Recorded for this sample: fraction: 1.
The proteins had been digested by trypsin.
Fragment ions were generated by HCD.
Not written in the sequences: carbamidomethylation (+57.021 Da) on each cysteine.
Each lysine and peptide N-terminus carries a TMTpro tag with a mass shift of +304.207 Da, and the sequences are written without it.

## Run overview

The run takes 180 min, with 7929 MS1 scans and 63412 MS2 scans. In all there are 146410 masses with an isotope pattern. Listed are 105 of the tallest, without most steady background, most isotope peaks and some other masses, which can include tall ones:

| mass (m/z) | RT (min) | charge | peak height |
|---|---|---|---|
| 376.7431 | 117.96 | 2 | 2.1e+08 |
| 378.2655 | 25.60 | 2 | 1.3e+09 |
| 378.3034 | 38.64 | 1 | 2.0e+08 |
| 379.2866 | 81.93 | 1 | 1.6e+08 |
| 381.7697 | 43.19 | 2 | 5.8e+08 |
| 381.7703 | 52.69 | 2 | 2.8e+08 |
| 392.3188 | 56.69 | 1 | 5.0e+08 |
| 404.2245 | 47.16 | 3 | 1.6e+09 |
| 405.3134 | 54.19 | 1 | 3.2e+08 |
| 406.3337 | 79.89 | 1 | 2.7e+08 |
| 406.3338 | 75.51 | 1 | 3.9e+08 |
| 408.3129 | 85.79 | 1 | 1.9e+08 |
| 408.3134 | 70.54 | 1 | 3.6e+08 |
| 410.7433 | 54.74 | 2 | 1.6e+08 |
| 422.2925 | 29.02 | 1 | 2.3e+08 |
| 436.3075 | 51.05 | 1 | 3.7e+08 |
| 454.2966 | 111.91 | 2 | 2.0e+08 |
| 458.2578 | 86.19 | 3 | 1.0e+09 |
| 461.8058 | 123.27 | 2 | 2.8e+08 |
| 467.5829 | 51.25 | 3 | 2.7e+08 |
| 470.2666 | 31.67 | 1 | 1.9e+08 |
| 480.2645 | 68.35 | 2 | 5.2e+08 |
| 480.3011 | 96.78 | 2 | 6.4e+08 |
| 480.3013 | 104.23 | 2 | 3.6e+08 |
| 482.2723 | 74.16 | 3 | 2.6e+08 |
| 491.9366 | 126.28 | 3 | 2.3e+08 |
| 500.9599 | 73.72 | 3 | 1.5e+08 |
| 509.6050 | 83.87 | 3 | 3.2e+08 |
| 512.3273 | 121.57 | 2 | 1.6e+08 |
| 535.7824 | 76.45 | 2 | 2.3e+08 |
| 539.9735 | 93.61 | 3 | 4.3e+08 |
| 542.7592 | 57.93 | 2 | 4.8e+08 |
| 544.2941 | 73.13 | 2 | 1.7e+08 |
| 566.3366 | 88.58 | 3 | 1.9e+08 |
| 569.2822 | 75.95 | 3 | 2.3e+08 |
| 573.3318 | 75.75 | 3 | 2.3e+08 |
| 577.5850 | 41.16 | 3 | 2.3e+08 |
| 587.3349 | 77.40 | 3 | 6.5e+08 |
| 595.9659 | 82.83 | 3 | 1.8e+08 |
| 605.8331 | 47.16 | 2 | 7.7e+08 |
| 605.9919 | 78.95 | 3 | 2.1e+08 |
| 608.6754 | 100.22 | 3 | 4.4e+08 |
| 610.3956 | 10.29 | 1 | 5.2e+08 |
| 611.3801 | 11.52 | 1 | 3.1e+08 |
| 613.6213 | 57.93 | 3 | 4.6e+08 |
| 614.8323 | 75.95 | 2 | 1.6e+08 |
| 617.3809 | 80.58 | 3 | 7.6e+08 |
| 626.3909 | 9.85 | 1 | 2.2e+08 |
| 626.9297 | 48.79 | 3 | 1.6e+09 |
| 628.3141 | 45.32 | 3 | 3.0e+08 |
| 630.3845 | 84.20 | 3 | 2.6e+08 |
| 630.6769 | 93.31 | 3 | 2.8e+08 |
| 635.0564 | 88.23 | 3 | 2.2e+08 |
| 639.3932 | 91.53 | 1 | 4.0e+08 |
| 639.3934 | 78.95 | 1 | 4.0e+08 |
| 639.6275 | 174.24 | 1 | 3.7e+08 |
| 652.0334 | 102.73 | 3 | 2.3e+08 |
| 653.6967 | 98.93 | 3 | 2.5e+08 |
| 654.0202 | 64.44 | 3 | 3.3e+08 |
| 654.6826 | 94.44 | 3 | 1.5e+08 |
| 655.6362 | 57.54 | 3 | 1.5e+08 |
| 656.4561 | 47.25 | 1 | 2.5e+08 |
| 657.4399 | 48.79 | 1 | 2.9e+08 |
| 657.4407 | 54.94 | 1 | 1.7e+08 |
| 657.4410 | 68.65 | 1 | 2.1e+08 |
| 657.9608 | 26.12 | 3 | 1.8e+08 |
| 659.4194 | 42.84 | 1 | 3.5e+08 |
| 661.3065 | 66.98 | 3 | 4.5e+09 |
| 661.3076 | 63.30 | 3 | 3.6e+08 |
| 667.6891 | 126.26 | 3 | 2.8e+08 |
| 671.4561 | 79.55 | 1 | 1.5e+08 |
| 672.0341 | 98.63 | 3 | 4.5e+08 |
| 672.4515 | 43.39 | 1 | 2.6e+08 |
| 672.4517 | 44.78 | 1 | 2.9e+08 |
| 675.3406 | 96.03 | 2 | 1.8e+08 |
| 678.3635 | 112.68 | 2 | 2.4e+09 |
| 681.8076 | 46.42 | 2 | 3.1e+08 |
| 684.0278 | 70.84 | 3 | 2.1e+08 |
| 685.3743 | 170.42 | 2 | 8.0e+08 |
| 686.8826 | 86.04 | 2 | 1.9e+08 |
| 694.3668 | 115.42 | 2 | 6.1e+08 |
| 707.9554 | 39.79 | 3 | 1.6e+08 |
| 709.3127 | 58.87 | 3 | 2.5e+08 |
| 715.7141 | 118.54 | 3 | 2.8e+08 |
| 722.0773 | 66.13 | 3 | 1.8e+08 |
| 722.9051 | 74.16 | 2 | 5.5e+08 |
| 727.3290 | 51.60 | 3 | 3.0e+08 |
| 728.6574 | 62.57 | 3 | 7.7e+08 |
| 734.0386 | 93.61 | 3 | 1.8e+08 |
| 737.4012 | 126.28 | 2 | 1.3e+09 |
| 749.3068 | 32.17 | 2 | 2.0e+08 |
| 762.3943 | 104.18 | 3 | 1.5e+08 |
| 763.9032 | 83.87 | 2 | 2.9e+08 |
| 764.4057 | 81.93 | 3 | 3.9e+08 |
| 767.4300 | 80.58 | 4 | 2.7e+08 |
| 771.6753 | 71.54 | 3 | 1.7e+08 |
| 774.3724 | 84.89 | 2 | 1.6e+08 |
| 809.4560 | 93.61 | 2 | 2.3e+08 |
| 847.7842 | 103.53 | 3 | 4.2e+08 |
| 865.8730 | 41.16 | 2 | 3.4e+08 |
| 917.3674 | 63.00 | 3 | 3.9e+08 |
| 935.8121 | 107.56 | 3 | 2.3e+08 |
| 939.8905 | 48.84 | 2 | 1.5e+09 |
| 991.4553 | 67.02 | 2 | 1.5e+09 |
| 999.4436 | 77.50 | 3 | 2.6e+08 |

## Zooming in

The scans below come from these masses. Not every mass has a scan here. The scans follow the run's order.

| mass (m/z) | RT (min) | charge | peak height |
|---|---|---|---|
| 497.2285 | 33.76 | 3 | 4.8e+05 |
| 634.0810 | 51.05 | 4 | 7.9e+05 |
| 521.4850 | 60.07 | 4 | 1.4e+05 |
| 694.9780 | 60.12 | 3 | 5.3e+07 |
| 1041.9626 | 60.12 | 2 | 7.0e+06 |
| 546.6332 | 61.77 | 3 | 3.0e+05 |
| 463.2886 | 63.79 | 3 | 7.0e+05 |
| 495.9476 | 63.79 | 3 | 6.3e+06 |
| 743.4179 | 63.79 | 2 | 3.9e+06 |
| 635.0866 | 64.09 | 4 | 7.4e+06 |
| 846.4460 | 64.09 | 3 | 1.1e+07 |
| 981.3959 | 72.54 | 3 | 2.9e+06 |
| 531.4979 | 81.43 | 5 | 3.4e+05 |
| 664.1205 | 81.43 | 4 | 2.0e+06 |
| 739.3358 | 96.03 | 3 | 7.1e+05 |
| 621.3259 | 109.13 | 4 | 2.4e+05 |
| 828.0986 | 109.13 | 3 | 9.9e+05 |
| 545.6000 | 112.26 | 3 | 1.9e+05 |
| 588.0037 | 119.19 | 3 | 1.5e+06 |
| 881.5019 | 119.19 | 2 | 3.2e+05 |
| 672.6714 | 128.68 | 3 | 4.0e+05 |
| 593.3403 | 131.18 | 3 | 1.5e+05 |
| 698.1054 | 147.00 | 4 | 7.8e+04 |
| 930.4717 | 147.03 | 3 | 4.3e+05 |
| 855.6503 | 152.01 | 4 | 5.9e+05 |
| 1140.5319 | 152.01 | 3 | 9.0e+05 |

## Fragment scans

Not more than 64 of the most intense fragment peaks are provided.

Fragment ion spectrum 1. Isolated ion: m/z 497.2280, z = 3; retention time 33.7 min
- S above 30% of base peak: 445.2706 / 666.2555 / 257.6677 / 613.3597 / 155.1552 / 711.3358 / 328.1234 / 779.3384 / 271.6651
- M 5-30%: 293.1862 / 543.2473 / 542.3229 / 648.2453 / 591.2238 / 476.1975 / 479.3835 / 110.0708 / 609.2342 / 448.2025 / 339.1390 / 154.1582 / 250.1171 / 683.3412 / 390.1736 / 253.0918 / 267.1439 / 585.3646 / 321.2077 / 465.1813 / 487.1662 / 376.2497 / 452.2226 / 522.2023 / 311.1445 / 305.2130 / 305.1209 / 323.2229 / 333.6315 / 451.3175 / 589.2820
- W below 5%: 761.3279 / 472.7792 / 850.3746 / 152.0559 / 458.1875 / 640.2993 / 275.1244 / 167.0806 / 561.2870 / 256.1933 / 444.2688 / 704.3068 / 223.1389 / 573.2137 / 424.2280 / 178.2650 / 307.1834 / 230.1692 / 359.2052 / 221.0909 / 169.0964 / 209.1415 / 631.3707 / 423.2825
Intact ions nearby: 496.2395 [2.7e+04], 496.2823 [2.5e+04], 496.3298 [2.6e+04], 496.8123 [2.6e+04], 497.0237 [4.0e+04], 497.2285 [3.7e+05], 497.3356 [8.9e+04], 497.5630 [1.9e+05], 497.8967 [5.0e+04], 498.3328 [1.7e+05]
Assigned peaks: 328.1234 -> y3 +HDG; 465.1813 -> y4 +H; 522.2023 -> y5 +G; 609.2342 -> y6 +S; 305.1209 -> y6++; 666.2555 -> y7 +G; 333.6315 -> y7++; 779.3384 -> y8 +L; 390.1736 -> y8++; 850.3746 -> y9 +A; 376.2497 -> b1 +A; 543.2473 -> b2 +S[+79.9663]; 640.2993 -> b3 +P; 711.3358 -> b4 +A; 591.2238 -> y6-H2O; 648.2453 -> y7-H2O; 761.3279 -> y8-H2O; 445.2706 -> b2-H3PO4; 542.3229 -> b3-H3PO4; 613.3597 -> b4-H3PO4; 683.3412 -> a4; 169.0964 -> int PA; 253.0918 -> int HD; 275.1244 -> int HH; 339.1390 -> int GSGH; 110.0708 -> H immonium; 305.2130 -> tag ion
Candidate sequences:
1) AS[+79.9663]PALGSGHHDG [firm]

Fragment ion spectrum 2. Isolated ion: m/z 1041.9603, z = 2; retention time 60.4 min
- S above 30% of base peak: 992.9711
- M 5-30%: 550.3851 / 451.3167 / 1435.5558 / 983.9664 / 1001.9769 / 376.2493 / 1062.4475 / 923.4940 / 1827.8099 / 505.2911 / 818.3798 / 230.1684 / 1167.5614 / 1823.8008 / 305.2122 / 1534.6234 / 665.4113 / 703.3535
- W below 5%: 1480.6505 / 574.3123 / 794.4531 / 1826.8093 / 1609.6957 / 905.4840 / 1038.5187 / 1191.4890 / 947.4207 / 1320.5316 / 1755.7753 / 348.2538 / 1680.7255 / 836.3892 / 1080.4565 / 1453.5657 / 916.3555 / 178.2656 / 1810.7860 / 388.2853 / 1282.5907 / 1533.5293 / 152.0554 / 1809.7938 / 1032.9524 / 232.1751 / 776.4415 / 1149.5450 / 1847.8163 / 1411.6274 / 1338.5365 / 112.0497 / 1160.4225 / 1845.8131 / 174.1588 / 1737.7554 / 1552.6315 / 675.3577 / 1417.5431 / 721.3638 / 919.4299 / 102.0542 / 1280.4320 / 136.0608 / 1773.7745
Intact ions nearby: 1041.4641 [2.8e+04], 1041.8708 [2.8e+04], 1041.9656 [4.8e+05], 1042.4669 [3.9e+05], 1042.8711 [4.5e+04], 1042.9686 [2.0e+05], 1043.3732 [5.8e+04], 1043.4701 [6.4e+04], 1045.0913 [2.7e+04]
Assigned peaks: 451.3167 -> y1 +K; 550.3851 -> y2 +V; 665.4113 -> y3 +D; 794.4531 -> y4 +E; 923.4940 -> y5 +E; 1038.5187 -> y6 +D; 1167.5614 -> y7 +E; 1282.5907 -> y8 +D; 1411.6274 -> y9 +E; 376.2493 -> b1 +A; 505.2911 -> b2 +E; 916.3555 -> b5 +S[+79.9663]ED; 1160.4225 -> b7 +ED; 1533.5293 -> b10 +EED; 776.4415 -> y4-H2O; 905.4840 -> y5-H2O; 1149.5450 -> y7-H2O; 1480.6505 -> y10-H3PO4; 1609.6957 -> y11-H3PO4; 574.3123 -> b3-H3PO4; 703.3535 -> b4-H3PO4; 818.3798 -> b5-H3PO4; 947.4207 -> b6-H3PO4; 1062.4475 -> b7-H3PO4; 1191.4890 -> b8-H3PO4; 1320.5316 -> b9-H3PO4; 1435.5558 -> b10-H3PO4; 1534.6234 -> b11-H3PO4; 348.2538 -> a1; 992.9711 -> precursor-H3PO4++; 1032.9524 -> precursor-H2O++; 102.0542 -> E immonium; 305.2122 -> tag ion
Candidate sequences:
1) AES[+79.9663]EDEDEEDVK [firm]

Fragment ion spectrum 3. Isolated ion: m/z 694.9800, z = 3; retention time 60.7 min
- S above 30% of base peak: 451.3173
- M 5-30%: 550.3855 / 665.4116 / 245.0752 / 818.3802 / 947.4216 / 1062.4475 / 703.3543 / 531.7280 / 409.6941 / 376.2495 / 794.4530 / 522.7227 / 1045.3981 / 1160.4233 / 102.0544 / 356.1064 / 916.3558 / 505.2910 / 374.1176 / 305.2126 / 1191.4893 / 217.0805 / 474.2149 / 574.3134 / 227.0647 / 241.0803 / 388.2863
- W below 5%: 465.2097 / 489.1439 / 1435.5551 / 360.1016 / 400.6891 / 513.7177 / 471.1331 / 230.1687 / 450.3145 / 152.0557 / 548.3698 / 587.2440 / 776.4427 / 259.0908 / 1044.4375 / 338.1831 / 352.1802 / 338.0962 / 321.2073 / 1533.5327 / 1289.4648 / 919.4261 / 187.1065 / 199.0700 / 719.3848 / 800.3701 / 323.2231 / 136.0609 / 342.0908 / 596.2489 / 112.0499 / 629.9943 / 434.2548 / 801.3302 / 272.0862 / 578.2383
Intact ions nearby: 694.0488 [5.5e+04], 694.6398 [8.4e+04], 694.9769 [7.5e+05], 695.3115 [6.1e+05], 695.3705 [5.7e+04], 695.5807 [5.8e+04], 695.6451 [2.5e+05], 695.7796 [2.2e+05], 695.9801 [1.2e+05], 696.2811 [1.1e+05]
Same neutral mass as scan 2, in a different charge state and at about the same time. The peaks in common include that scan's b2, b5, b7, b10, y1, y2, y3 and y4.
Assigned peaks: 451.3173 -> y1 +K; 550.3855 -> y2 +V; 665.4116 -> y3 +D; 794.4530 -> y4 +E; 376.2495 -> b1 +A; 505.2910 -> b2 +E; 801.3302 -> b4 +S[+79.9663]E; 916.3558 -> b5 +D; 1045.3981 -> b6 +E; 1160.4233 -> b7 +D; 1289.4648 -> b8 +E; 1533.5327 -> b10 +ED; 776.4427 -> y4-H2O; 574.3134 -> b3-H3PO4; 703.3543 -> b4-H3PO4; 818.3802 -> b5-H3PO4; 947.4216 -> b6-H3PO4; 1062.4475 -> b7-H3PO4; 1191.4893 -> b8-H3PO4; 1435.5551 -> b10-H3PO4; 217.0805 -> int ED-CO; 227.0647 -> int ED-H2O; 241.0803 -> int EE-H2O; 245.0752 -> int ED; 259.0908 -> int EE; 342.0908 -> int DED-H2O; 356.1064 -> int EDE-H2O; 360.1016 -> int DED; 374.1176 -> int EDE; 489.1439 -> int EDED; 102.0544 -> E immonium; 305.2126 -> tag ion
Candidate sequences:
1) AES[+79.9663]EDEDEEDVK [firm]

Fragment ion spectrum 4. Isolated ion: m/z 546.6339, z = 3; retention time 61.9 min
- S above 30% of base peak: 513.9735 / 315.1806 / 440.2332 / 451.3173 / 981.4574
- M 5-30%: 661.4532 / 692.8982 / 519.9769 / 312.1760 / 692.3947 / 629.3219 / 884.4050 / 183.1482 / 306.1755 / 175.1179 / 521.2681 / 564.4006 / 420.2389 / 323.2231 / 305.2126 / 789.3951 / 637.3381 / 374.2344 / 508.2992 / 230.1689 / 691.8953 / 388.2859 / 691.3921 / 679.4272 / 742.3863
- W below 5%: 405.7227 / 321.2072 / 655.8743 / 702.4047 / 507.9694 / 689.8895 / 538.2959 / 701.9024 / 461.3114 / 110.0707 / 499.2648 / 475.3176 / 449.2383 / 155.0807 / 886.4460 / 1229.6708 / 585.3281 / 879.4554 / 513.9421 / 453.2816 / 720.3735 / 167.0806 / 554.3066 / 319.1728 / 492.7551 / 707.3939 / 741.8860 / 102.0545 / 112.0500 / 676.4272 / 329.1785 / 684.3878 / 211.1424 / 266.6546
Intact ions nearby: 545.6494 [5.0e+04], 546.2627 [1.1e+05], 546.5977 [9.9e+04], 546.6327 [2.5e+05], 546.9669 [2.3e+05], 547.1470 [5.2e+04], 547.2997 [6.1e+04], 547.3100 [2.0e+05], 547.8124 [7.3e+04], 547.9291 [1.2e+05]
Assigned peaks: 451.3173 -> y1 +K; 564.4006 -> y2 +L; 661.4532 -> y3 +P; 461.3114 -> b1 +R; 405.7227 -> b4++ +EYG; 879.4554 -> b5-H3PO4; 440.2332 -> b5-H3PO4++; 513.9735 -> precursor-H3PO4+++; 102.0545 -> E immonium; 305.2126 -> tag ion
Candidate sequences:
1) REYGS[+79.9663]PLK [firm]

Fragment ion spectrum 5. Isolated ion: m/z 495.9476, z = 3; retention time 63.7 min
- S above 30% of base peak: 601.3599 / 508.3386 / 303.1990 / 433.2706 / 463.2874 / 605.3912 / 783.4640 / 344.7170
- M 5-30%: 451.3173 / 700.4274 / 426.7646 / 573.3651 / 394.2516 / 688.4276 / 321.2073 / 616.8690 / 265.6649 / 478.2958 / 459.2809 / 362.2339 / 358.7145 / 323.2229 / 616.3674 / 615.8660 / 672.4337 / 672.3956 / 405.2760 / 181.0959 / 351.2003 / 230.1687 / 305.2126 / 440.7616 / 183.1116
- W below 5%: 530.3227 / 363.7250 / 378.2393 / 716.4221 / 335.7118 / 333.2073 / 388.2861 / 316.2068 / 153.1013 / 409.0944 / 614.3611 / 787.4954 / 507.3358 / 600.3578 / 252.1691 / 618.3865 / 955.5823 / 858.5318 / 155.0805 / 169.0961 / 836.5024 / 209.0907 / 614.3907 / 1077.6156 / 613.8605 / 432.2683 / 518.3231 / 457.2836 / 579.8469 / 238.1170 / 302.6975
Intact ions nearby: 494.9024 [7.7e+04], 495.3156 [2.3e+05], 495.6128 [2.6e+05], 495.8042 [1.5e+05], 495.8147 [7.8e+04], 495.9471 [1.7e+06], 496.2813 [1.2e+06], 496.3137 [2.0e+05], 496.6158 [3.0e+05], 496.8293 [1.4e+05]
Assigned peaks: 451.3173 -> y1 +K; 508.3386 -> y2 +G; 605.3912 -> y3 +P; 303.1990 -> y3++; 362.2339 -> b1 +G; 433.2706 -> b2 +A; 530.3227 -> b3 +P; 601.3599 -> b4 +A; 700.4274 -> b5 +V; 688.4276 -> y4-H3PO4; 344.7170 -> y4-H3PO4++; 787.4954 -> y5-H3PO4; 394.2516 -> y5-H3PO4++; 858.5318 -> y6-H3PO4; 955.5823 -> y7-H3PO4; 478.2958 -> y7-H3PO4++; 783.4640 -> b6-H3PO4; 405.2760 -> a2; 573.3651 -> a4; 672.4337 -> a5; 463.2874 -> precursor-H3PO4+++; 155.0805 -> int PG; 169.0961 -> int AP; 305.2126 -> tag ion
Candidate sequences:
1) GAPAVT[+79.9663]PGK [firm]

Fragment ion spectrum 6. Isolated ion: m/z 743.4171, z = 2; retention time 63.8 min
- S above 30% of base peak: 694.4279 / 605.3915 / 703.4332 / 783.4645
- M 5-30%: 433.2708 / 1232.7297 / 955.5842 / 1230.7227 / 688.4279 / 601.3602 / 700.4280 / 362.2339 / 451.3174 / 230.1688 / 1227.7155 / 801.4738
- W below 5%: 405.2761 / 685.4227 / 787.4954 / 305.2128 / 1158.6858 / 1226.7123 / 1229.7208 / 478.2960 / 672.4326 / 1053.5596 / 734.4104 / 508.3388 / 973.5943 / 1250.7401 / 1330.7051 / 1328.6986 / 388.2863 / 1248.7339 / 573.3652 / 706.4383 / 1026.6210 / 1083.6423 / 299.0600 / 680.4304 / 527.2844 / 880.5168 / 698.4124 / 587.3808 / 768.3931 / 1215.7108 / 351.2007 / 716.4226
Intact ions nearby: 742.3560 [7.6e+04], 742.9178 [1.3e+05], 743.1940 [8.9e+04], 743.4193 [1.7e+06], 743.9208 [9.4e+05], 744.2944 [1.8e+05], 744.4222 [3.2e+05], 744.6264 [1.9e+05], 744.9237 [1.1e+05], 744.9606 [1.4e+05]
The same neutral mass as scan 5, at another charge and at about the same time. The peaks in common include scan 5's b1, b2, b4, b5, y1, y2 and y3.
Assigned peaks: 451.3174 -> y1 +K; 508.3388 -> y2 +G; 605.3915 -> y3 +P; 1053.5596 -> y7; 527.2844 -> y7++; 362.2339 -> b1 +G; 433.2708 -> b2 +A; 601.3602 -> b4 +PA; 700.4280 -> b5 +V; 587.3808 -> y3-H2O; 688.4279 -> y4-H3PO4; 768.3931 -> y4-H2O; 787.4954 -> y5-H3PO4; 955.5842 -> y7-H3PO4; 478.2960 -> y7-H3PO4++; 1026.6210 -> y8-H3PO4; 783.4645 -> b6-H3PO4; 880.5168 -> b7-H3PO4; 405.2761 -> a2; 573.3652 -> a4; 672.4326 -> a5; 694.4279 -> precursor-H3PO4++; 734.4104 -> precursor-H2O++; 305.2128 -> tag ion
Candidate sequences:
1) GAPAVT[+79.9663]PGK [firm]

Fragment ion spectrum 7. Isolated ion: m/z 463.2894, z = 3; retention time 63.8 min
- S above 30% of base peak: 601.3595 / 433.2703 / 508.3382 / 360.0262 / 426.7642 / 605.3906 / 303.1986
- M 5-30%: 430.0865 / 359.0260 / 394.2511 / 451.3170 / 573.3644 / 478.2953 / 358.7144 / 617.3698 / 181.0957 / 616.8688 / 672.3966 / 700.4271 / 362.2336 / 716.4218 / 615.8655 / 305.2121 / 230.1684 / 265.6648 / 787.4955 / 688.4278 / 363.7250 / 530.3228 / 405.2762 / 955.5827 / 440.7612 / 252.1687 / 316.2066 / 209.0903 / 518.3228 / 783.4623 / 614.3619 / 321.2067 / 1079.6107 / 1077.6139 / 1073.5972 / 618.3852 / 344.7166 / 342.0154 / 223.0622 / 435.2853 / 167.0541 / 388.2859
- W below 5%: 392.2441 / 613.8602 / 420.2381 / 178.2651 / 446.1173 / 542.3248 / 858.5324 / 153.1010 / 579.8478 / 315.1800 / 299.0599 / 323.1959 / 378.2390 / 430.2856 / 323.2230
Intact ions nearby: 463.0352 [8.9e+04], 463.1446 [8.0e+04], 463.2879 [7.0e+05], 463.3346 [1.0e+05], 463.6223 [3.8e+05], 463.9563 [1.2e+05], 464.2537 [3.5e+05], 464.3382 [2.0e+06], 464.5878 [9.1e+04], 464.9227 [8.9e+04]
Compared with scan 6, this peptide measures about 97.97 Da lighter. The peaks in common include scan 6's b1, b2, b4, b5, y1, y2 and y3. Moved by the same mass, divided by the ion's charge: scan 6's y7 to 955.5827, y7++ to 478.2953.
Assigned peaks: 451.3170 -> y1 +K; 508.3382 -> y2 +G; 605.3906 -> y3 +P; 303.1986 -> y3++; 688.4278 -> y4 +T[-18.0106]; 344.7166 -> y4++; 787.4955 -> y5 +V; 394.2511 -> y5++; 858.5324 -> y6 +A; 955.5827 -> y7 +P; 478.2953 -> y7++; 362.2336 -> b1 +G; 433.2703 -> b2 +A; 530.3228 -> b3 +P; 601.3595 -> b4 +A; 700.4271 -> b5 +V; 783.4623 -> b6 +T[-18.0106]; 405.2762 -> a2; 573.3644 -> a4; 153.1010 -> int T[-18.0106]P-CO; 181.0957 -> int T[-18.0106]P; 305.2121 -> tag ion
Candidate sequences:
1) GAPAVT[-18.0106]PGK [good]

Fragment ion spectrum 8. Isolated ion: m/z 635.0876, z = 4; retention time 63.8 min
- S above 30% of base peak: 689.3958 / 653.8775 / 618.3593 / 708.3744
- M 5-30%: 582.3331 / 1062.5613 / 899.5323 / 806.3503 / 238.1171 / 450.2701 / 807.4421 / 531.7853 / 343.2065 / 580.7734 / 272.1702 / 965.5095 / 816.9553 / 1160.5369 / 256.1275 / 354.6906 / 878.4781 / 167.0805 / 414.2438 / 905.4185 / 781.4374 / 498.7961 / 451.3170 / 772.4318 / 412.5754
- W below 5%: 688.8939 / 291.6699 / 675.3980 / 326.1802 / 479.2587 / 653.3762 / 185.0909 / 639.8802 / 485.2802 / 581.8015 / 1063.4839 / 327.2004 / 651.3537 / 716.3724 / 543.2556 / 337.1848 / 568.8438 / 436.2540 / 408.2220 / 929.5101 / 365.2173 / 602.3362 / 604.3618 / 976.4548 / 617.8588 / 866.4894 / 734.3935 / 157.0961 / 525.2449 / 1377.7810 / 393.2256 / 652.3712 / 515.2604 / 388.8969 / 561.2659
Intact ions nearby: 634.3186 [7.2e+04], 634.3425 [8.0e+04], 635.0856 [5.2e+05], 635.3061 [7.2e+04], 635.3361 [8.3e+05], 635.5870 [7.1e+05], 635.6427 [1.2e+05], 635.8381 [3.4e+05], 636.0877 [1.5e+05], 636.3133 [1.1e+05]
Assigned peaks: 272.1702 -> y2 +PR; 343.2065 -> y3 +A; 414.2438 -> y4 +A; 485.2802 -> y5 +A; 582.3331 -> y6 +P; 291.6699 -> y6++; 806.3503 -> y8 +GS[+79.9663]; 905.4185 -> y9 +V; 976.4548 -> y10 +A; 1063.4839 -> y11 +S; 1160.5369 -> y12 +P; 580.7734 -> y12++; 899.5323 -> b6; 450.2701 -> b6++; 498.7961 -> b7++ +P; 618.3593 -> b10++ +PAA; 653.8775 -> b11++ +A; 1377.7810 -> b12 +A; 689.3958 -> b12++; 781.4374 -> b14++ +PS; 816.9553 -> b15++ +A; 866.4894 -> b16++ +V; 326.1802 -> y3-NH3; 651.3537 -> y7-H3PO4; 708.3744 -> y8-H3PO4; 354.6906 -> y8-H3PO4++; 807.4421 -> y9-H3PO4; 878.4781 -> y10-H3PO4; 965.5095 -> y11-H3PO4; 531.7853 -> y12-H3PO4++; 772.4318 -> b14-H2O++; 929.5101 -> b18-H3PO4++; 157.0961 -> int VG; 167.0805 -> int PS-H2O; 185.0909 -> int PS; 238.1171 -> int APS-H2O; 256.1275 -> int APS; 337.1848 -> int PPAA; 408.2220 -> int PPAAA; 479.2587 -> int PPAAAA
Candidate sequences:
1) RAPAAQPPAAAAPSAVGS[+79.9663]PAAAPR [firm]

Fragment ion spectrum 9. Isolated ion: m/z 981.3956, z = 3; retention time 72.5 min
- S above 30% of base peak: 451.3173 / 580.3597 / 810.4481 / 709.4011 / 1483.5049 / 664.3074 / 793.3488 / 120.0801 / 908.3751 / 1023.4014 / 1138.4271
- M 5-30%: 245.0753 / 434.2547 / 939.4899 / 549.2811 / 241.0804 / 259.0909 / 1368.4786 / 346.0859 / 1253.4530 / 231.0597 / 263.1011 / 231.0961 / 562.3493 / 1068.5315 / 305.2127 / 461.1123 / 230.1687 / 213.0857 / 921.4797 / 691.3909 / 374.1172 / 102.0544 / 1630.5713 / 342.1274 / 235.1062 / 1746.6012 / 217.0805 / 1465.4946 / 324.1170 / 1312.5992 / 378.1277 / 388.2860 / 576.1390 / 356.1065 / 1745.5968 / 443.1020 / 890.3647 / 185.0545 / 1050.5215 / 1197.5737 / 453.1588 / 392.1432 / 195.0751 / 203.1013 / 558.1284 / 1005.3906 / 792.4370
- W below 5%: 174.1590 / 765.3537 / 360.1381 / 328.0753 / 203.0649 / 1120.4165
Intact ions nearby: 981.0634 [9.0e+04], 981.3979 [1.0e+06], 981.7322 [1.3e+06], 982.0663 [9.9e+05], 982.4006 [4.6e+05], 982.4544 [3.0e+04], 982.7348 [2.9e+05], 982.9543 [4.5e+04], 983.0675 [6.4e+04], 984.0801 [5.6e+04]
Assigned peaks: 451.3173 -> y1 +K; 580.3597 -> y2 +E; 709.4011 -> y3 +E; 810.4481 -> y4 +T; 939.4899 -> y5 +E; 1068.5315 -> y6 +E; 1197.5737 -> y7 +E; 1312.5992 -> y8 +D; 434.2547 -> b1 +E; 549.2811 -> b2 +D; 664.3074 -> b3 +D; 793.3488 -> b4 +E; 908.3751 -> b5 +D; 1023.4014 -> b6 +D; 1138.4271 -> b7 +D; 1253.4530 -> b8 +D; 1368.4786 -> b9 +D; 1483.5049 -> b10 +D; 1630.5713 -> b11 +F; 1745.5968 -> b12 +D; 562.3493 -> y2-H2O; 691.3909 -> y3-H2O; 792.4370 -> y4-H2O; 921.4797 -> y5-H2O; 1050.5215 -> y6-H2O; 890.3647 -> b5-H2O; 1005.3906 -> b6-H2O; 1120.4165 -> b7-H2O; 1465.4946 -> b10-H2O; 765.3537 -> a4; 203.0649 -> int DD-CO; 203.1013 -> int ET-CO; 213.0857 -> int ET-H2O; 217.0805 -> int DE-CO; 231.0597 -> int DD; 231.0961 -> int ET; 235.1062 -> int DF-CO; 241.0804 -> int EE-H2O; 245.0753 -> int DE; 259.0909 -> int EE; 263.1011 -> int DF; 342.1274 -> int EET-H2O; 346.0859 -> int DDD; 356.1065 -> int DEE-H2O; 360.1381 -> int EET; 374.1172 -> int DEE; 378.1277 -> int DDF; 392.1432 -> int FDE; 461.1123 -> int DDDD; 102.0544 -> E immonium; 120.0801 -> F immonium; 305.2127 -> tag ion; 1746.6012 -> b12 iso1
Candidate sequences:
1) EDDEDDDDDDFDEEETEEK [firm]

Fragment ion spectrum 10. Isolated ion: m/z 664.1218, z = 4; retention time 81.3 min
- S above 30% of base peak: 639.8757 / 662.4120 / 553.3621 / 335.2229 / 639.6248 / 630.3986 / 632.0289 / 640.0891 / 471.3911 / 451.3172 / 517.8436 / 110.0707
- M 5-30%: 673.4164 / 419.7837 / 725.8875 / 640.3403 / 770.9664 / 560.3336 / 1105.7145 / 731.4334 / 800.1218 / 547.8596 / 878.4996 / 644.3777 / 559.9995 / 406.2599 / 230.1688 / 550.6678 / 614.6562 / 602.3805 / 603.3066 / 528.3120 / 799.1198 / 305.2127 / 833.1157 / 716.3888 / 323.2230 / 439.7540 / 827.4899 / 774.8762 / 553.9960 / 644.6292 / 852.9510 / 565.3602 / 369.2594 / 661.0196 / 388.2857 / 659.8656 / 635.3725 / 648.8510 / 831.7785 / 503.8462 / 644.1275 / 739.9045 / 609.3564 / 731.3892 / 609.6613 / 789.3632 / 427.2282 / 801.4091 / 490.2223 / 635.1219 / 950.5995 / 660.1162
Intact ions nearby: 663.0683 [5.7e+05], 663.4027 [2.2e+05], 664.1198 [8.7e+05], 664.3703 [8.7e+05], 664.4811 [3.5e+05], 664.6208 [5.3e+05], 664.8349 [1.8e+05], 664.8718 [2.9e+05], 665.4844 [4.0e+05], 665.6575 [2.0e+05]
Assigned peaks: 451.3172 -> y1 +K; 565.3602 -> y2 +N; 662.4120 -> y3 +P; 774.8762 -> y11++; 369.2594 -> b1++ +K; 419.7837 -> b2++ +T; 517.8436 -> b4++ +PV; 1105.7145 -> b5 +A; 553.3621 -> b5++; 630.3986 -> b7++ +PG; 770.9664 -> b10++ +PPS; 559.9995 -> b11+++ +H; 731.4334 -> y4-H3PO4; 878.4996 -> y5-H3PO4; 439.7540 -> y5-H3PO4++; 648.8510 -> y9-H3PO4++; 725.8875 -> y11-H3PO4++; 639.6248 -> precursor-H3PO4++++; 659.8656 -> precursor-NH3++++; 110.0707 -> H immonium; 305.2127 -> tag ion; 560.3336 -> b11+++ iso1; 639.8757 -> precursor-H3PO4++++ iso1; 660.1162 -> precursor-NH3++++ iso1
Candidate sequences:
1) KTPVAPGPPSHFS[+79.9663]PNK [firm]

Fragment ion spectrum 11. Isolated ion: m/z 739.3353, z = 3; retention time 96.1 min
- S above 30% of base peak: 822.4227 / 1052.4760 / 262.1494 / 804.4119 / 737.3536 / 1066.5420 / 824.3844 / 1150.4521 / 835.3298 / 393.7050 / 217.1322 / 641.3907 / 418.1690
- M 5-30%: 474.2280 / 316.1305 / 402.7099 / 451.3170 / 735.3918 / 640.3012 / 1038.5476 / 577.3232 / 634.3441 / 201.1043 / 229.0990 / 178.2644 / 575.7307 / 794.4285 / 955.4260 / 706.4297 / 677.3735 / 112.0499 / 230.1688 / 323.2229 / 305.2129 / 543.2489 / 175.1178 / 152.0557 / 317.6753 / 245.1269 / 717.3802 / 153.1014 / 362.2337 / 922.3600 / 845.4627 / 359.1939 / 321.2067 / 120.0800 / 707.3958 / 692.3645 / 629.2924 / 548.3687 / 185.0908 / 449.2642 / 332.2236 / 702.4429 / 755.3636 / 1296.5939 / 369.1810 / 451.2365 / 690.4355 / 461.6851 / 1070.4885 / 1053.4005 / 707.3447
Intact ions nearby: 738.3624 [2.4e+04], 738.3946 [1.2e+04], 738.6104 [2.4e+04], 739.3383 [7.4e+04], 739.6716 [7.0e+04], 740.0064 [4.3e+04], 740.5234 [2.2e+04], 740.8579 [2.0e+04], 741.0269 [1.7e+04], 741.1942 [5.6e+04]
Assigned peaks: 175.1178 -> y1 +R; 262.1494 -> y2 +S; 474.2280 -> y4 +PD; 835.3298 -> y7 +PPS[+79.9663]; 418.1690 -> y7++; 922.3600 -> y8 +S; 461.6851 -> y8++; 1053.4005 -> y9 +M; 1150.4521 -> y10 +P; 575.7307 -> y10++; 362.2337 -> b1 +G; 449.2642 -> b2 +S; 577.3232 -> b3 +Q; 634.3441 -> b4 +G; 735.3918 -> b5 +T; 822.4227 -> b6 +S; 1066.5420 -> b8 +PF; 543.2489 -> y5-H3PO4; 640.3012 -> y6-H3PO4; 737.3536 -> y7-H3PO4; 369.1810 -> y7-H3PO4++; 824.3844 -> y8-H3PO4; 955.4260 -> y9-H3PO4; 1052.4760 -> y10-H3PO4; 1296.5939 -> y12-H3PO4; 717.3802 -> b5-H2O; 804.4119 -> b6-H2O; 707.3958 -> a5; 794.4285 -> a6; 1038.5476 -> a8; 185.0908 -> int SP; 201.1043 -> int PM-CO; 217.1322 -> int PF-CO; 229.0990 -> int PM; 245.1269 -> int PF; 316.1305 -> int PMS; 120.0800 -> F immonium; 305.2129 -> tag ion
Candidate sequences:
1) GSQGTSPFPMSPPS[+79.9663]PDSR [firm]

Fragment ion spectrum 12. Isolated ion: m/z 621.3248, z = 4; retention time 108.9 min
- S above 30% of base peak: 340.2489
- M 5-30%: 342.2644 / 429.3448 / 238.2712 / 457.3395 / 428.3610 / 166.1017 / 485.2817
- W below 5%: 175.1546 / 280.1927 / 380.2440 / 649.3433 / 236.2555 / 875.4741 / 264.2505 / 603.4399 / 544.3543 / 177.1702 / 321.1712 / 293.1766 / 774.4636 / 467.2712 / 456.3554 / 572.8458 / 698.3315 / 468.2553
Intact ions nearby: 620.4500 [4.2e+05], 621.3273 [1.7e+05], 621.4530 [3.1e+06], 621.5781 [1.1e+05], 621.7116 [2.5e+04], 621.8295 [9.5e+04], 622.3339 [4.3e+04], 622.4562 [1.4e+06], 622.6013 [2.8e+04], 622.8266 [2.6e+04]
Assigned peaks: 774.4636 -> y4; 698.3315 -> y9++; 875.4741 -> b5; 649.3433 -> y9-H3PO4++
Candidate sequences:
1) QLEEALVPGYHS[+79.9663]PPEK [tentative]
2) EAGSNENDDQNLGAKRR [speculative]

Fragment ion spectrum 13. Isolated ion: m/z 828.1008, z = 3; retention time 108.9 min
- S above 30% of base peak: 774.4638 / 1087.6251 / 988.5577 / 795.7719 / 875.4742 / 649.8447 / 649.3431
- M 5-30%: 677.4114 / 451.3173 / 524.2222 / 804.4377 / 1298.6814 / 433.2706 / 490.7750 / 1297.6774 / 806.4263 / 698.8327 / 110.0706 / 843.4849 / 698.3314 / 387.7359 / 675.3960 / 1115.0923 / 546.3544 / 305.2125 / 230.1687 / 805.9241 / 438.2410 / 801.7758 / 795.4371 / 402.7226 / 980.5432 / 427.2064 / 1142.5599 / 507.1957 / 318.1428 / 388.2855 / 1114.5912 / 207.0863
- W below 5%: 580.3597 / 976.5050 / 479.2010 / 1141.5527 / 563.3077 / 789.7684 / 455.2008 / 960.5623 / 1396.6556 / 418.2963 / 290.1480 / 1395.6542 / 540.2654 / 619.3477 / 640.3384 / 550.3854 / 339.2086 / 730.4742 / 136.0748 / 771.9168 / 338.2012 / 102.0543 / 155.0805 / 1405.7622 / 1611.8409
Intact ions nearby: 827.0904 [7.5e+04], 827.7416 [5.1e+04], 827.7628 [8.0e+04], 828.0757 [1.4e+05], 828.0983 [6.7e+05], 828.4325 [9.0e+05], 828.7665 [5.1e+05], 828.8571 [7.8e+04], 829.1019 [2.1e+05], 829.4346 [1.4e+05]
Assigned peaks: 451.3173 -> y1 +K; 580.3597 -> y2 +E; 677.4114 -> y3 +P; 339.2086 -> y3++; 774.4638 -> y4 +P; 387.7359 -> y4++; 1395.6542 -> y9; 698.3314 -> y9++; 433.2706 -> b1 +Q; 546.3544 -> b2 +L; 675.3960 -> b3 +E; 804.4377 -> b4 +E; 875.4742 -> b5 +A; 988.5577 -> b6 +L; 1087.6251 -> b7 +V; 843.4849 -> y5-H3PO4; 980.5432 -> y6-H3PO4; 490.7750 -> y6-H3PO4++; 1297.6774 -> y9-H3PO4; 649.3431 -> y9-H3PO4++; 805.9241 -> b12-H3PO4++; 960.5623 -> a6; 795.4371 -> precursor-H3PO4+++; 155.0805 -> int PG; 318.1428 -> int PGY; 455.2008 -> int PGYH; 102.0543 -> E immonium; 110.0706 -> H immonium; 136.0748 -> Y immonium; 305.2125 -> tag ion; 649.8447 -> y9-H3PO4++ iso1; 698.8327 -> y9++ iso1; 806.4263 -> b12-H3PO4++ iso1; 1298.6814 -> y9-H3PO4 iso1; 1396.6556 -> y9 iso1
Candidate sequences:
1) QLEEALVPGYHS[+79.9663]PPEK [firm]

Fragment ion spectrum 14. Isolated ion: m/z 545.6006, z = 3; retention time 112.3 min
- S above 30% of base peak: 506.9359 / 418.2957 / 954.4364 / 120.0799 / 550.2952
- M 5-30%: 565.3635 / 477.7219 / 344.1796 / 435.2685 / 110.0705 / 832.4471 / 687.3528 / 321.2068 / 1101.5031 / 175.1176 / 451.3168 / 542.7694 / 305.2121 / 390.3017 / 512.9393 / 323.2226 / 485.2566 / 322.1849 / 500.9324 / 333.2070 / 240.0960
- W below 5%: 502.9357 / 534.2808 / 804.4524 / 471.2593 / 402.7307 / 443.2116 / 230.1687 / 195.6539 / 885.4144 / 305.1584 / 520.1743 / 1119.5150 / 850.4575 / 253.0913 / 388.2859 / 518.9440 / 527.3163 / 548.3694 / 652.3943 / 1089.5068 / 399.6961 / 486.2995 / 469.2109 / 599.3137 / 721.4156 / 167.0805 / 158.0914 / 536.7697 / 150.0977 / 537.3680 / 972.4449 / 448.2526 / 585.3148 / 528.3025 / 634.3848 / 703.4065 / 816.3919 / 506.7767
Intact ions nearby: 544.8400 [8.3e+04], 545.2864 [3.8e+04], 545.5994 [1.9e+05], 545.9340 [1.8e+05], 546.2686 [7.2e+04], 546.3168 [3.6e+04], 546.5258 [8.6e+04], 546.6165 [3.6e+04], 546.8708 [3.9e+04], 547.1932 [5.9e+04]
Assigned peaks: 175.1176 -> y1 +R; 322.1849 -> y2 +F; 435.2685 -> y3 +I; 550.2952 -> y4 +D; 687.3528 -> y5 +H; 344.1796 -> y5++; 816.3919 -> y6 +E; 418.2957 -> b1 +I; 565.3635 -> b2 +F; 652.3943 -> b3 +S; 158.0914 -> y1-NH3; 305.1584 -> y2-NH3; 399.6961 -> y6-H2O++; 885.4144 -> y7-H3PO4; 443.2116 -> y7-H3PO4++; 972.4449 -> y8-H3PO4; 1119.5150 -> y9-H3PO4; 634.3848 -> b3-H2O; 721.4156 -> b4-H3PO4; 850.4575 -> b5-H3PO4; 390.3017 -> a1; 537.3680 -> a2; 512.9393 -> precursor-H3PO4+++; 253.0913 -> int HD; 110.0705 -> H immonium; 120.0799 -> F immonium; 305.2121 -> tag ion
Candidate sequences:
1) IFSS[+79.9663]EHDIFR [firm]

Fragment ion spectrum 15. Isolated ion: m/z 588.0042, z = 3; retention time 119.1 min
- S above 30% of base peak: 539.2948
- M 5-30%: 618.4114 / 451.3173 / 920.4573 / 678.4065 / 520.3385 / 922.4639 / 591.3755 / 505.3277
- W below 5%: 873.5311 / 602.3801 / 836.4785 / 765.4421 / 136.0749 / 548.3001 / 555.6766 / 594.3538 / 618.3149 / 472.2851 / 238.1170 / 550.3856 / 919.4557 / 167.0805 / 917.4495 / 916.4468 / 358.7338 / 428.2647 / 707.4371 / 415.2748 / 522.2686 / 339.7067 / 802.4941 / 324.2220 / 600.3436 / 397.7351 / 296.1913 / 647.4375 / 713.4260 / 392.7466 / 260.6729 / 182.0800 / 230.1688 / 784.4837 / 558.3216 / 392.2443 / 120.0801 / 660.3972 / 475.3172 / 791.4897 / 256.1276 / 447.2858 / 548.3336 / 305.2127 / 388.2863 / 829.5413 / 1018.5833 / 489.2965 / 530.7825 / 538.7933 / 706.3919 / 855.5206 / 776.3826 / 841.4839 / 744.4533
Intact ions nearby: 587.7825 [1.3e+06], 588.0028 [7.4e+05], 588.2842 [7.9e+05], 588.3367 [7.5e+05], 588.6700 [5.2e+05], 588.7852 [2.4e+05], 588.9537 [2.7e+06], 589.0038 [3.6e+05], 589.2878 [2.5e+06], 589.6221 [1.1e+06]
Assigned peaks: 451.3173 -> y1 +K; 618.3149 -> y2 +S[+79.9663]; 776.3826 -> y4 +SA; 392.2443 -> b1 +S; 505.3277 -> b2 +I; 618.4114 -> b3 +L; 802.4941 -> b5 +PS; 873.5311 -> b6 +A; 520.3385 -> y2-H3PO4; 260.6729 -> y2-H3PO4++; 591.3755 -> y3-H3PO4; 296.1913 -> y3-H3PO4++; 678.4065 -> y4-H3PO4; 339.7067 -> y4-H3PO4++; 791.4897 -> y5-H3PO4; 784.4837 -> b5-H2O; 855.5206 -> b6-H2O; 238.1170 -> int PSA-H2O; 256.1276 -> int PSA; 305.2127 -> tag ion
Candidate sequences:
1) SILPSALSAS[+79.9663]K [firm]

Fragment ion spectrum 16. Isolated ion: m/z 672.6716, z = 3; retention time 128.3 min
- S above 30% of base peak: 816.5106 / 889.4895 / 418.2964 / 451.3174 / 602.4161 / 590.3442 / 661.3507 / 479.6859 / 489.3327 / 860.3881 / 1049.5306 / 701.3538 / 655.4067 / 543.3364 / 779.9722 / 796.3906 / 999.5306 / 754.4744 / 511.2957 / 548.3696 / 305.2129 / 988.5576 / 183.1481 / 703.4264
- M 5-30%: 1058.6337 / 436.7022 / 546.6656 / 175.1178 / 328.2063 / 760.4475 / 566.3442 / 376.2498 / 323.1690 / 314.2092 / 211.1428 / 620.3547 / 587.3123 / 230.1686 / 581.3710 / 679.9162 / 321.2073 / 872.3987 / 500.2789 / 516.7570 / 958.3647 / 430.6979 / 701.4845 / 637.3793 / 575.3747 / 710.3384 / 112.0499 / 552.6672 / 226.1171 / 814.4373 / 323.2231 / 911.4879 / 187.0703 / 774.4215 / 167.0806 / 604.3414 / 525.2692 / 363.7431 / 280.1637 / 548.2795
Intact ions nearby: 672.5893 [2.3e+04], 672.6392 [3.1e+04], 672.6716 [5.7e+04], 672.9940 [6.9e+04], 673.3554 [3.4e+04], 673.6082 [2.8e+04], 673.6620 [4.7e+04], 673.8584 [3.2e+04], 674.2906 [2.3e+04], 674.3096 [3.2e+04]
Assigned peaks: 175.1178 -> y1 +R; 958.3647 -> y8; 479.6859 -> y8++; 376.2498 -> b1 +A; 489.3327 -> b2 +I; 602.4161 -> b3 +L; 701.4845 -> b4 +V; 816.5106 -> b5 +D; 1058.6337 -> b7 +LE; 860.3881 -> y8-H3PO4; 430.6979 -> y8-H3PO4++; 305.2129 -> tag ion
Candidate sequences:
1) AILVDLEPGTM[+15.9949]DS[+79.9663]VR [fair]
2) AILVDLEPGT[+79.9663]M[+15.9949]DSVR [speculative]

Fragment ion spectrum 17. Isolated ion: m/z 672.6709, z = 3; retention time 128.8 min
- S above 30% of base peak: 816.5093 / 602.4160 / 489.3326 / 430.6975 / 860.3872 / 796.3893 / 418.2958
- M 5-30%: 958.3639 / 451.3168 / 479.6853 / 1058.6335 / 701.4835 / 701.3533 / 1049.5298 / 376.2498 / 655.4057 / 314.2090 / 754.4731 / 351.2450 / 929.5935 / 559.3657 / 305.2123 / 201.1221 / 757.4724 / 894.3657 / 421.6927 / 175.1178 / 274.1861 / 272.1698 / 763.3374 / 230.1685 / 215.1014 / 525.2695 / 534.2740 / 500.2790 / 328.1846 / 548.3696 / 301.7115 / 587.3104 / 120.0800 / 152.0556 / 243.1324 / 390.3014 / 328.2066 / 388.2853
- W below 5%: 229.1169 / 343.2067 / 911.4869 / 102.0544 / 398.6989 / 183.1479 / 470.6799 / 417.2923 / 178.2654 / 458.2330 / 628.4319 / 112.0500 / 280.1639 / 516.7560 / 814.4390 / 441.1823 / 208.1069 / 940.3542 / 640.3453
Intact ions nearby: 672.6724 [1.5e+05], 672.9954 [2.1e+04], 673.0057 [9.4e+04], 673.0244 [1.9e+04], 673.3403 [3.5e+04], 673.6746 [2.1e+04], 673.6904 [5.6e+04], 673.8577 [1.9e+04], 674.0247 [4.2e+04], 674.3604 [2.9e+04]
Assigned peaks: 175.1178 -> y1 +R; 274.1861 -> y2 +V; 441.1823 -> y3 +S[+79.9663]; 958.3639 -> y8; 479.6853 -> y8++; 376.2498 -> b1 +A; 489.3326 -> b2 +I; 602.4160 -> b3 +L; 701.4835 -> b4 +V; 816.5093 -> b5 +D; 929.5935 -> b6 +L; 1058.6335 -> b7 +E; 343.2067 -> y3-H3PO4; 458.2330 -> y4-H3PO4; 763.3374 -> y7-H3PO4; 860.3872 -> y8-H3PO4; 894.3657 -> y8-CH4SO; 940.3542 -> y8-H2O; 430.6975 -> y8-H3PO4++; 470.6799 -> y8-H2O++; 201.1221 -> int DL-CO; 215.1014 -> int VD; 229.1169 -> int DL; 243.1324 -> int LE; 328.1846 -> int LVD; 102.0544 -> E immonium; 305.2123 -> tag ion
Candidate sequences:
1) AILVDLEPGTM[+15.9949]DS[+79.9663]VR [firm]

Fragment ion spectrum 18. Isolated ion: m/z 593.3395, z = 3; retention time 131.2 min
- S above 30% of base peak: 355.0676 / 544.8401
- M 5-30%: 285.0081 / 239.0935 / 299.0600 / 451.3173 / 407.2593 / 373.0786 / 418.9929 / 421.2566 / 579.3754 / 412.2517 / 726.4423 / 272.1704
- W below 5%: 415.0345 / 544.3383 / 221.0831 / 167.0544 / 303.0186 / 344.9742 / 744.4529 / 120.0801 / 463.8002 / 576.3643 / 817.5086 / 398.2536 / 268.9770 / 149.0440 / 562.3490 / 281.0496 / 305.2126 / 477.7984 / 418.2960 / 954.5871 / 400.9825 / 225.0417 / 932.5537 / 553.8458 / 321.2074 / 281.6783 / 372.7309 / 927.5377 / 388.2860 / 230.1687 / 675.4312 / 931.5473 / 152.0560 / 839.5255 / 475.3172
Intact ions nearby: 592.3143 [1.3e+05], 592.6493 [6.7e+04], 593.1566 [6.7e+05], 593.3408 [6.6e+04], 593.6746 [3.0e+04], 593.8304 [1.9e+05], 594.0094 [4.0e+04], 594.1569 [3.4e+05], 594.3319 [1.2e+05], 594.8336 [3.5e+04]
Assigned peaks: 451.3173 -> y1 +K; 579.3754 -> y2 +Q; 726.4423 -> y3 +F; 839.5255 -> y4 +L; 418.2960 -> b1 +I; 475.3172 -> b2 +G; 576.3643 -> b3 +T; 675.4312 -> b4 +V; 562.3490 -> y2-NH3; 281.6783 -> y2-NH3++; 744.4529 -> b5-H3PO4; 954.5871 -> b7-H3PO4; 120.0801 -> F immonium; 305.2126 -> tag ion
Candidate sequences:
1) IGTVS[+79.9663]PLFQK [good]

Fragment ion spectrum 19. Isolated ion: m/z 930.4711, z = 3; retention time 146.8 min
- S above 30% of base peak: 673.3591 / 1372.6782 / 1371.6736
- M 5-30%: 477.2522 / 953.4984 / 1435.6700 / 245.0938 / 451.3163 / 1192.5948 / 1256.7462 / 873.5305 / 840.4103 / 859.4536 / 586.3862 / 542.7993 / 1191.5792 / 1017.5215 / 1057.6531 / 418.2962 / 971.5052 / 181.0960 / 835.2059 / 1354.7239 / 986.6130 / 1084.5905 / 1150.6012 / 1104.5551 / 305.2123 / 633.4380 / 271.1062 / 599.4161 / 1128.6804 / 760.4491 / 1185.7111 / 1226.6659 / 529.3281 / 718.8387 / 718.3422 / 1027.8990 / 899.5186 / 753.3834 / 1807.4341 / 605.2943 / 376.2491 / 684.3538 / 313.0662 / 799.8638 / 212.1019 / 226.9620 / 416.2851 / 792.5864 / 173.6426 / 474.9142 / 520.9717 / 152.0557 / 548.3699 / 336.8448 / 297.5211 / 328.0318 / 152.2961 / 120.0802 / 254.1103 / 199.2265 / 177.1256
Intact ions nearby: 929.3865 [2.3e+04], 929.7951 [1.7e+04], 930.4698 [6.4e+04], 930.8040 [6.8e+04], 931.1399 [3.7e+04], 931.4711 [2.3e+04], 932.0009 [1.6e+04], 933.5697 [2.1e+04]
Assigned peaks: 673.3591 -> y6; 859.4536 -> y8 +SV; 1017.5215 -> y10 +SA; 1104.5551 -> y11 +S; 1191.5792 -> y12 +S; 1435.6700 -> y14 +PM[+15.9949]; 718.3422 -> y14++; 418.2962 -> b1 +L; 684.3538 -> b3 +S[+79.9663]V; 971.5052 -> b6 +SSL; 1084.5905 -> b7 +L; 1226.6659 -> b9 +AA; 1354.7239 -> b11 +GA; 1371.6736 -> y14-CH4SO; 586.3862 -> b3-H3PO4; 753.3834 -> b4-H2O; 760.4491 -> b5-H3PO4; 840.4103 -> b5-H2O; 873.5305 -> b6-H3PO4; 953.4984 -> b6-H2O; 986.6130 -> b7-H3PO4; 1057.6531 -> b8-H3PO4; 1128.6804 -> b9-H3PO4; 1185.7111 -> b10-H3PO4; 1256.7462 -> b11-H3PO4; 212.1019 -> int PN; 245.0938 -> int PM[+15.9949]; 305.2123 -> tag ion; 718.8387 -> y14++ iso1; 1372.6782 -> y14-CH4SO iso1
Candidate sequences:
1) LS[+79.9663]VSSLLAAGAPM[+15.9949]SSSASVPNLSSR [good]

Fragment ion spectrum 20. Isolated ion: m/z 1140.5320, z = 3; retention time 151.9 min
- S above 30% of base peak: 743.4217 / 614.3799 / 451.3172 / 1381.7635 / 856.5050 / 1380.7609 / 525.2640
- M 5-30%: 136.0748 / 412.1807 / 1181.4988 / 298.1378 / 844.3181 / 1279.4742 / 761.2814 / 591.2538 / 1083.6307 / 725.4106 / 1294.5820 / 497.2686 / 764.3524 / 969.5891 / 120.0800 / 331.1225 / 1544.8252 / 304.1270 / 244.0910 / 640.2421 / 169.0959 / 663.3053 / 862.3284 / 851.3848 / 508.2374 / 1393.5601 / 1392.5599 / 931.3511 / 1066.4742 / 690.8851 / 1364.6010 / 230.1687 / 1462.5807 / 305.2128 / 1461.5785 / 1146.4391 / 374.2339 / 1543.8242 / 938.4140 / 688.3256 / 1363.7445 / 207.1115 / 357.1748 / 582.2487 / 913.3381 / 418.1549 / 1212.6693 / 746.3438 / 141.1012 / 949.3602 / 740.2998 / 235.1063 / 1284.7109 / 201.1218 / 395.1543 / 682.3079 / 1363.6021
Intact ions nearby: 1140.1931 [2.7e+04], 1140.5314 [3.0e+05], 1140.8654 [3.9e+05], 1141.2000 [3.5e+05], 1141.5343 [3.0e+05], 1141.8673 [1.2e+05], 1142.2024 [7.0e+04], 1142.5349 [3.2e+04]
Assigned peaks: 451.3172 -> y1 +K; 614.3799 -> y2 +Y; 743.4217 -> y3 +E; 856.5050 -> y4 +I; 969.5891 -> y5 +L; 1083.6307 -> y6 +N; 1212.6693 -> y7 +E; 1380.7609 -> y9 +PA; 690.8851 -> y9++; 1543.8242 -> y10 +Y; 761.2814 -> b3 +S[+79.9663]CE; 862.3284 -> b4 +T; 949.3602 -> b5 +S; 1279.4742 -> b8 +SQD; 1392.5599 -> b9 +L; 725.4106 -> y3-H2O; 1363.7445 -> y9-NH3; 663.3053 -> b3-H3PO4; 764.3524 -> b4-H3PO4; 844.3181 -> b4-H2O; 851.3848 -> b5-H3PO4; 931.3511 -> b5-H2O; 938.4140 -> b6-H3PO4; 1066.4742 -> b7-H3PO4; 1146.4391 -> b7-H2O; 1181.4988 -> b8-H3PO4; 1294.5820 -> b9-H3PO4; 1461.5785 -> b10-H2O; 141.1012 -> int PA-CO; 169.0959 -> int PA; 201.1218 -> int LS; 207.1115 -> int SF-CO; 235.1063 -> int SF; 244.0910 -> int QD; 298.1378 -> int PAE; 331.1225 -> int SQD; 357.1748 -> int QDL; 412.1807 -> int PAEN; 418.1549 -> int SSQD; 525.2640 -> int PAENL; 120.0800 -> F immonium; 136.0748 -> Y immonium; 305.2128 -> tag ion; 1381.7635 -> y9 iso1; 1393.5601 -> b9 iso1; 1462.5807 -> b10-H2O iso1; 1544.8252 -> y10 iso1
Candidate sequences:
1) S[+79.9663]CETSSQDLSFSYYPAENLIEYK [firm]

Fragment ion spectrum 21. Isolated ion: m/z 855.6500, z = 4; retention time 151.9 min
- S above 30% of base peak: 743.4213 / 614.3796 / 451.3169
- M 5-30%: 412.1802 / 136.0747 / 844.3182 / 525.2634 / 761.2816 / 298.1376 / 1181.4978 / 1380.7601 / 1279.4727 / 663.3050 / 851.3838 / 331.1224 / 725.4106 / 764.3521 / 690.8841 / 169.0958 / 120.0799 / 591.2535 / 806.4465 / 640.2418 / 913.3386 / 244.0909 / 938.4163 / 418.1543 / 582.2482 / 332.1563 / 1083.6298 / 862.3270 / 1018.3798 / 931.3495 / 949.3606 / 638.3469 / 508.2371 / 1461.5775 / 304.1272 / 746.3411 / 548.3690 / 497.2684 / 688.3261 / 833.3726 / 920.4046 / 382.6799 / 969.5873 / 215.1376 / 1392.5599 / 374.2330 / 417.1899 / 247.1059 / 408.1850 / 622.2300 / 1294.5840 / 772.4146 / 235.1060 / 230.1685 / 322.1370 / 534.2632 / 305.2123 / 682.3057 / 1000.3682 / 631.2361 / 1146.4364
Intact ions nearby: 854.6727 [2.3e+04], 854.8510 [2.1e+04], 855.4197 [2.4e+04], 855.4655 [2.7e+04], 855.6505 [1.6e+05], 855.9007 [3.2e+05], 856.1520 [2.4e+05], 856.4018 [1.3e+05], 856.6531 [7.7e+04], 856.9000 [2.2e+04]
Same neutral mass as scan 20, in a different charge state and at about the same time. Shared peaks include scan 20's b9, y1, y2, y3, y5, y6, y9 and y9++.
Assigned peaks: 451.3169 -> y1 +K; 614.3796 -> y2 +Y; 743.4213 -> y3 +E; 969.5873 -> y5 +LI; 1083.6298 -> y6 +N; 1380.7601 -> y9 +PAE; 690.8841 -> y9++; 772.4146 -> y10++ +Y; 761.2816 -> b3 +S[+79.9663]CE; 862.3270 -> b4 +T; 949.3606 -> b5 +S; 1279.4727 -> b8 +SQD; 1392.5599 -> b9 +L; 725.4106 -> y3-H2O; 534.2632 -> b2-H3PO4; 663.3050 -> b3-H3PO4; 764.3521 -> b4-H3PO4; 844.3182 -> b4-H2O; 931.3495 -> b5-H2O; 938.4163 -> b6-H3PO4; 1018.3798 -> b6-H2O; 1146.4364 -> b7-H2O; 1181.4978 -> b8-H3PO4; 1294.5840 -> b9-H3PO4; 1461.5775 -> b10-H2O; 851.3838 -> precursor-NH3++++; 169.0958 -> int PA; 235.1060 -> int SF; 244.0909 -> int QD; 298.1376 -> int PAE; 304.1272 -> int SFS-H2O; 322.1370 -> int SFS; 331.1224 -> int SQD; 332.1563 -> int YPA; 412.1802 -> int PAEN; 418.1543 -> int SSQD; 525.2634 -> int PAENL; 638.3469 -> int PAENLI; 120.0799 -> F immonium; 136.0747 -> Y immonium; 305.2123 -> tag ion
Candidate sequences:
1) S[+79.9663]CETSSQDLSFSYYPAENLIEYK [firm]

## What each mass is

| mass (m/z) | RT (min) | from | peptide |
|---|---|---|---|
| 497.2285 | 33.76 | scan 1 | AS[+79.9663]PALGSGHHDG |
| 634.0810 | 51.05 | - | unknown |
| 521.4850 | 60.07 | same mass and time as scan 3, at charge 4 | AES[+79.9663]EDEDEEDVK |
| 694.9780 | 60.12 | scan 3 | AES[+79.9663]EDEDEEDVK |
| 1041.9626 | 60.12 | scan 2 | AES[+79.9663]EDEDEEDVK |
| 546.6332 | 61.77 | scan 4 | REYGS[+79.9663]PLK |
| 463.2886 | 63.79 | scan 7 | GAPAVT[-18.0106]PGK |
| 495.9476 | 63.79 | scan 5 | GAPAVT[+79.9663]PGK |
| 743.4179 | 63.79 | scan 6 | GAPAVT[+79.9663]PGK |
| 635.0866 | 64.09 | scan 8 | RAPAAQPPAAAAPSAVGS[+79.9663]PAAAPR |
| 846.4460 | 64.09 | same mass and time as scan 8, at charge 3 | RAPAAQPPAAAAPSAVGS[+79.9663]PAAAPR |
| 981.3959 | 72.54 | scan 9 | EDDEDDDDDDFDEEETEEK |
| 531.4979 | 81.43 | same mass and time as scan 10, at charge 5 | KTPVAPGPPSHFS[+79.9663]PNK |
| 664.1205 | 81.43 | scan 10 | KTPVAPGPPSHFS[+79.9663]PNK |
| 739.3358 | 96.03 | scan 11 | GSQGTSPFPMSPPS[+79.9663]PDSR |
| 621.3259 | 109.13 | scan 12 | QLEEALVPGYHS[+79.9663]PPEK (uncertain) |
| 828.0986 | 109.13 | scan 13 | QLEEALVPGYHS[+79.9663]PPEK |
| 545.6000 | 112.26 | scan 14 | IFSS[+79.9663]EHDIFR |
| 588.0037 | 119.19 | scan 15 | SILPSALSAS[+79.9663]K |
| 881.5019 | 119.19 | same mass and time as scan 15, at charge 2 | SILPSALSAS[+79.9663]K |
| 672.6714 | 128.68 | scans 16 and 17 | AILVDLEPGTM[+15.9949]DS[+79.9663]VR |
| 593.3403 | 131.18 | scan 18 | IGTVS[+79.9663]PLFQK |
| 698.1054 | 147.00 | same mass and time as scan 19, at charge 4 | LS[+79.9663]VSSLLAAGAPM[+15.9949]SSSASVPNLSSR |
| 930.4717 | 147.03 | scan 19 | LS[+79.9663]VSSLLAAGAPM[+15.9949]SSSASVPNLSSR |
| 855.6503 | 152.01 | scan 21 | S[+79.9663]CETSSQDLSFSYYPAENLIEYK |
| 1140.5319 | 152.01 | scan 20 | S[+79.9663]CETSSQDLSFSYYPAENLIEYK |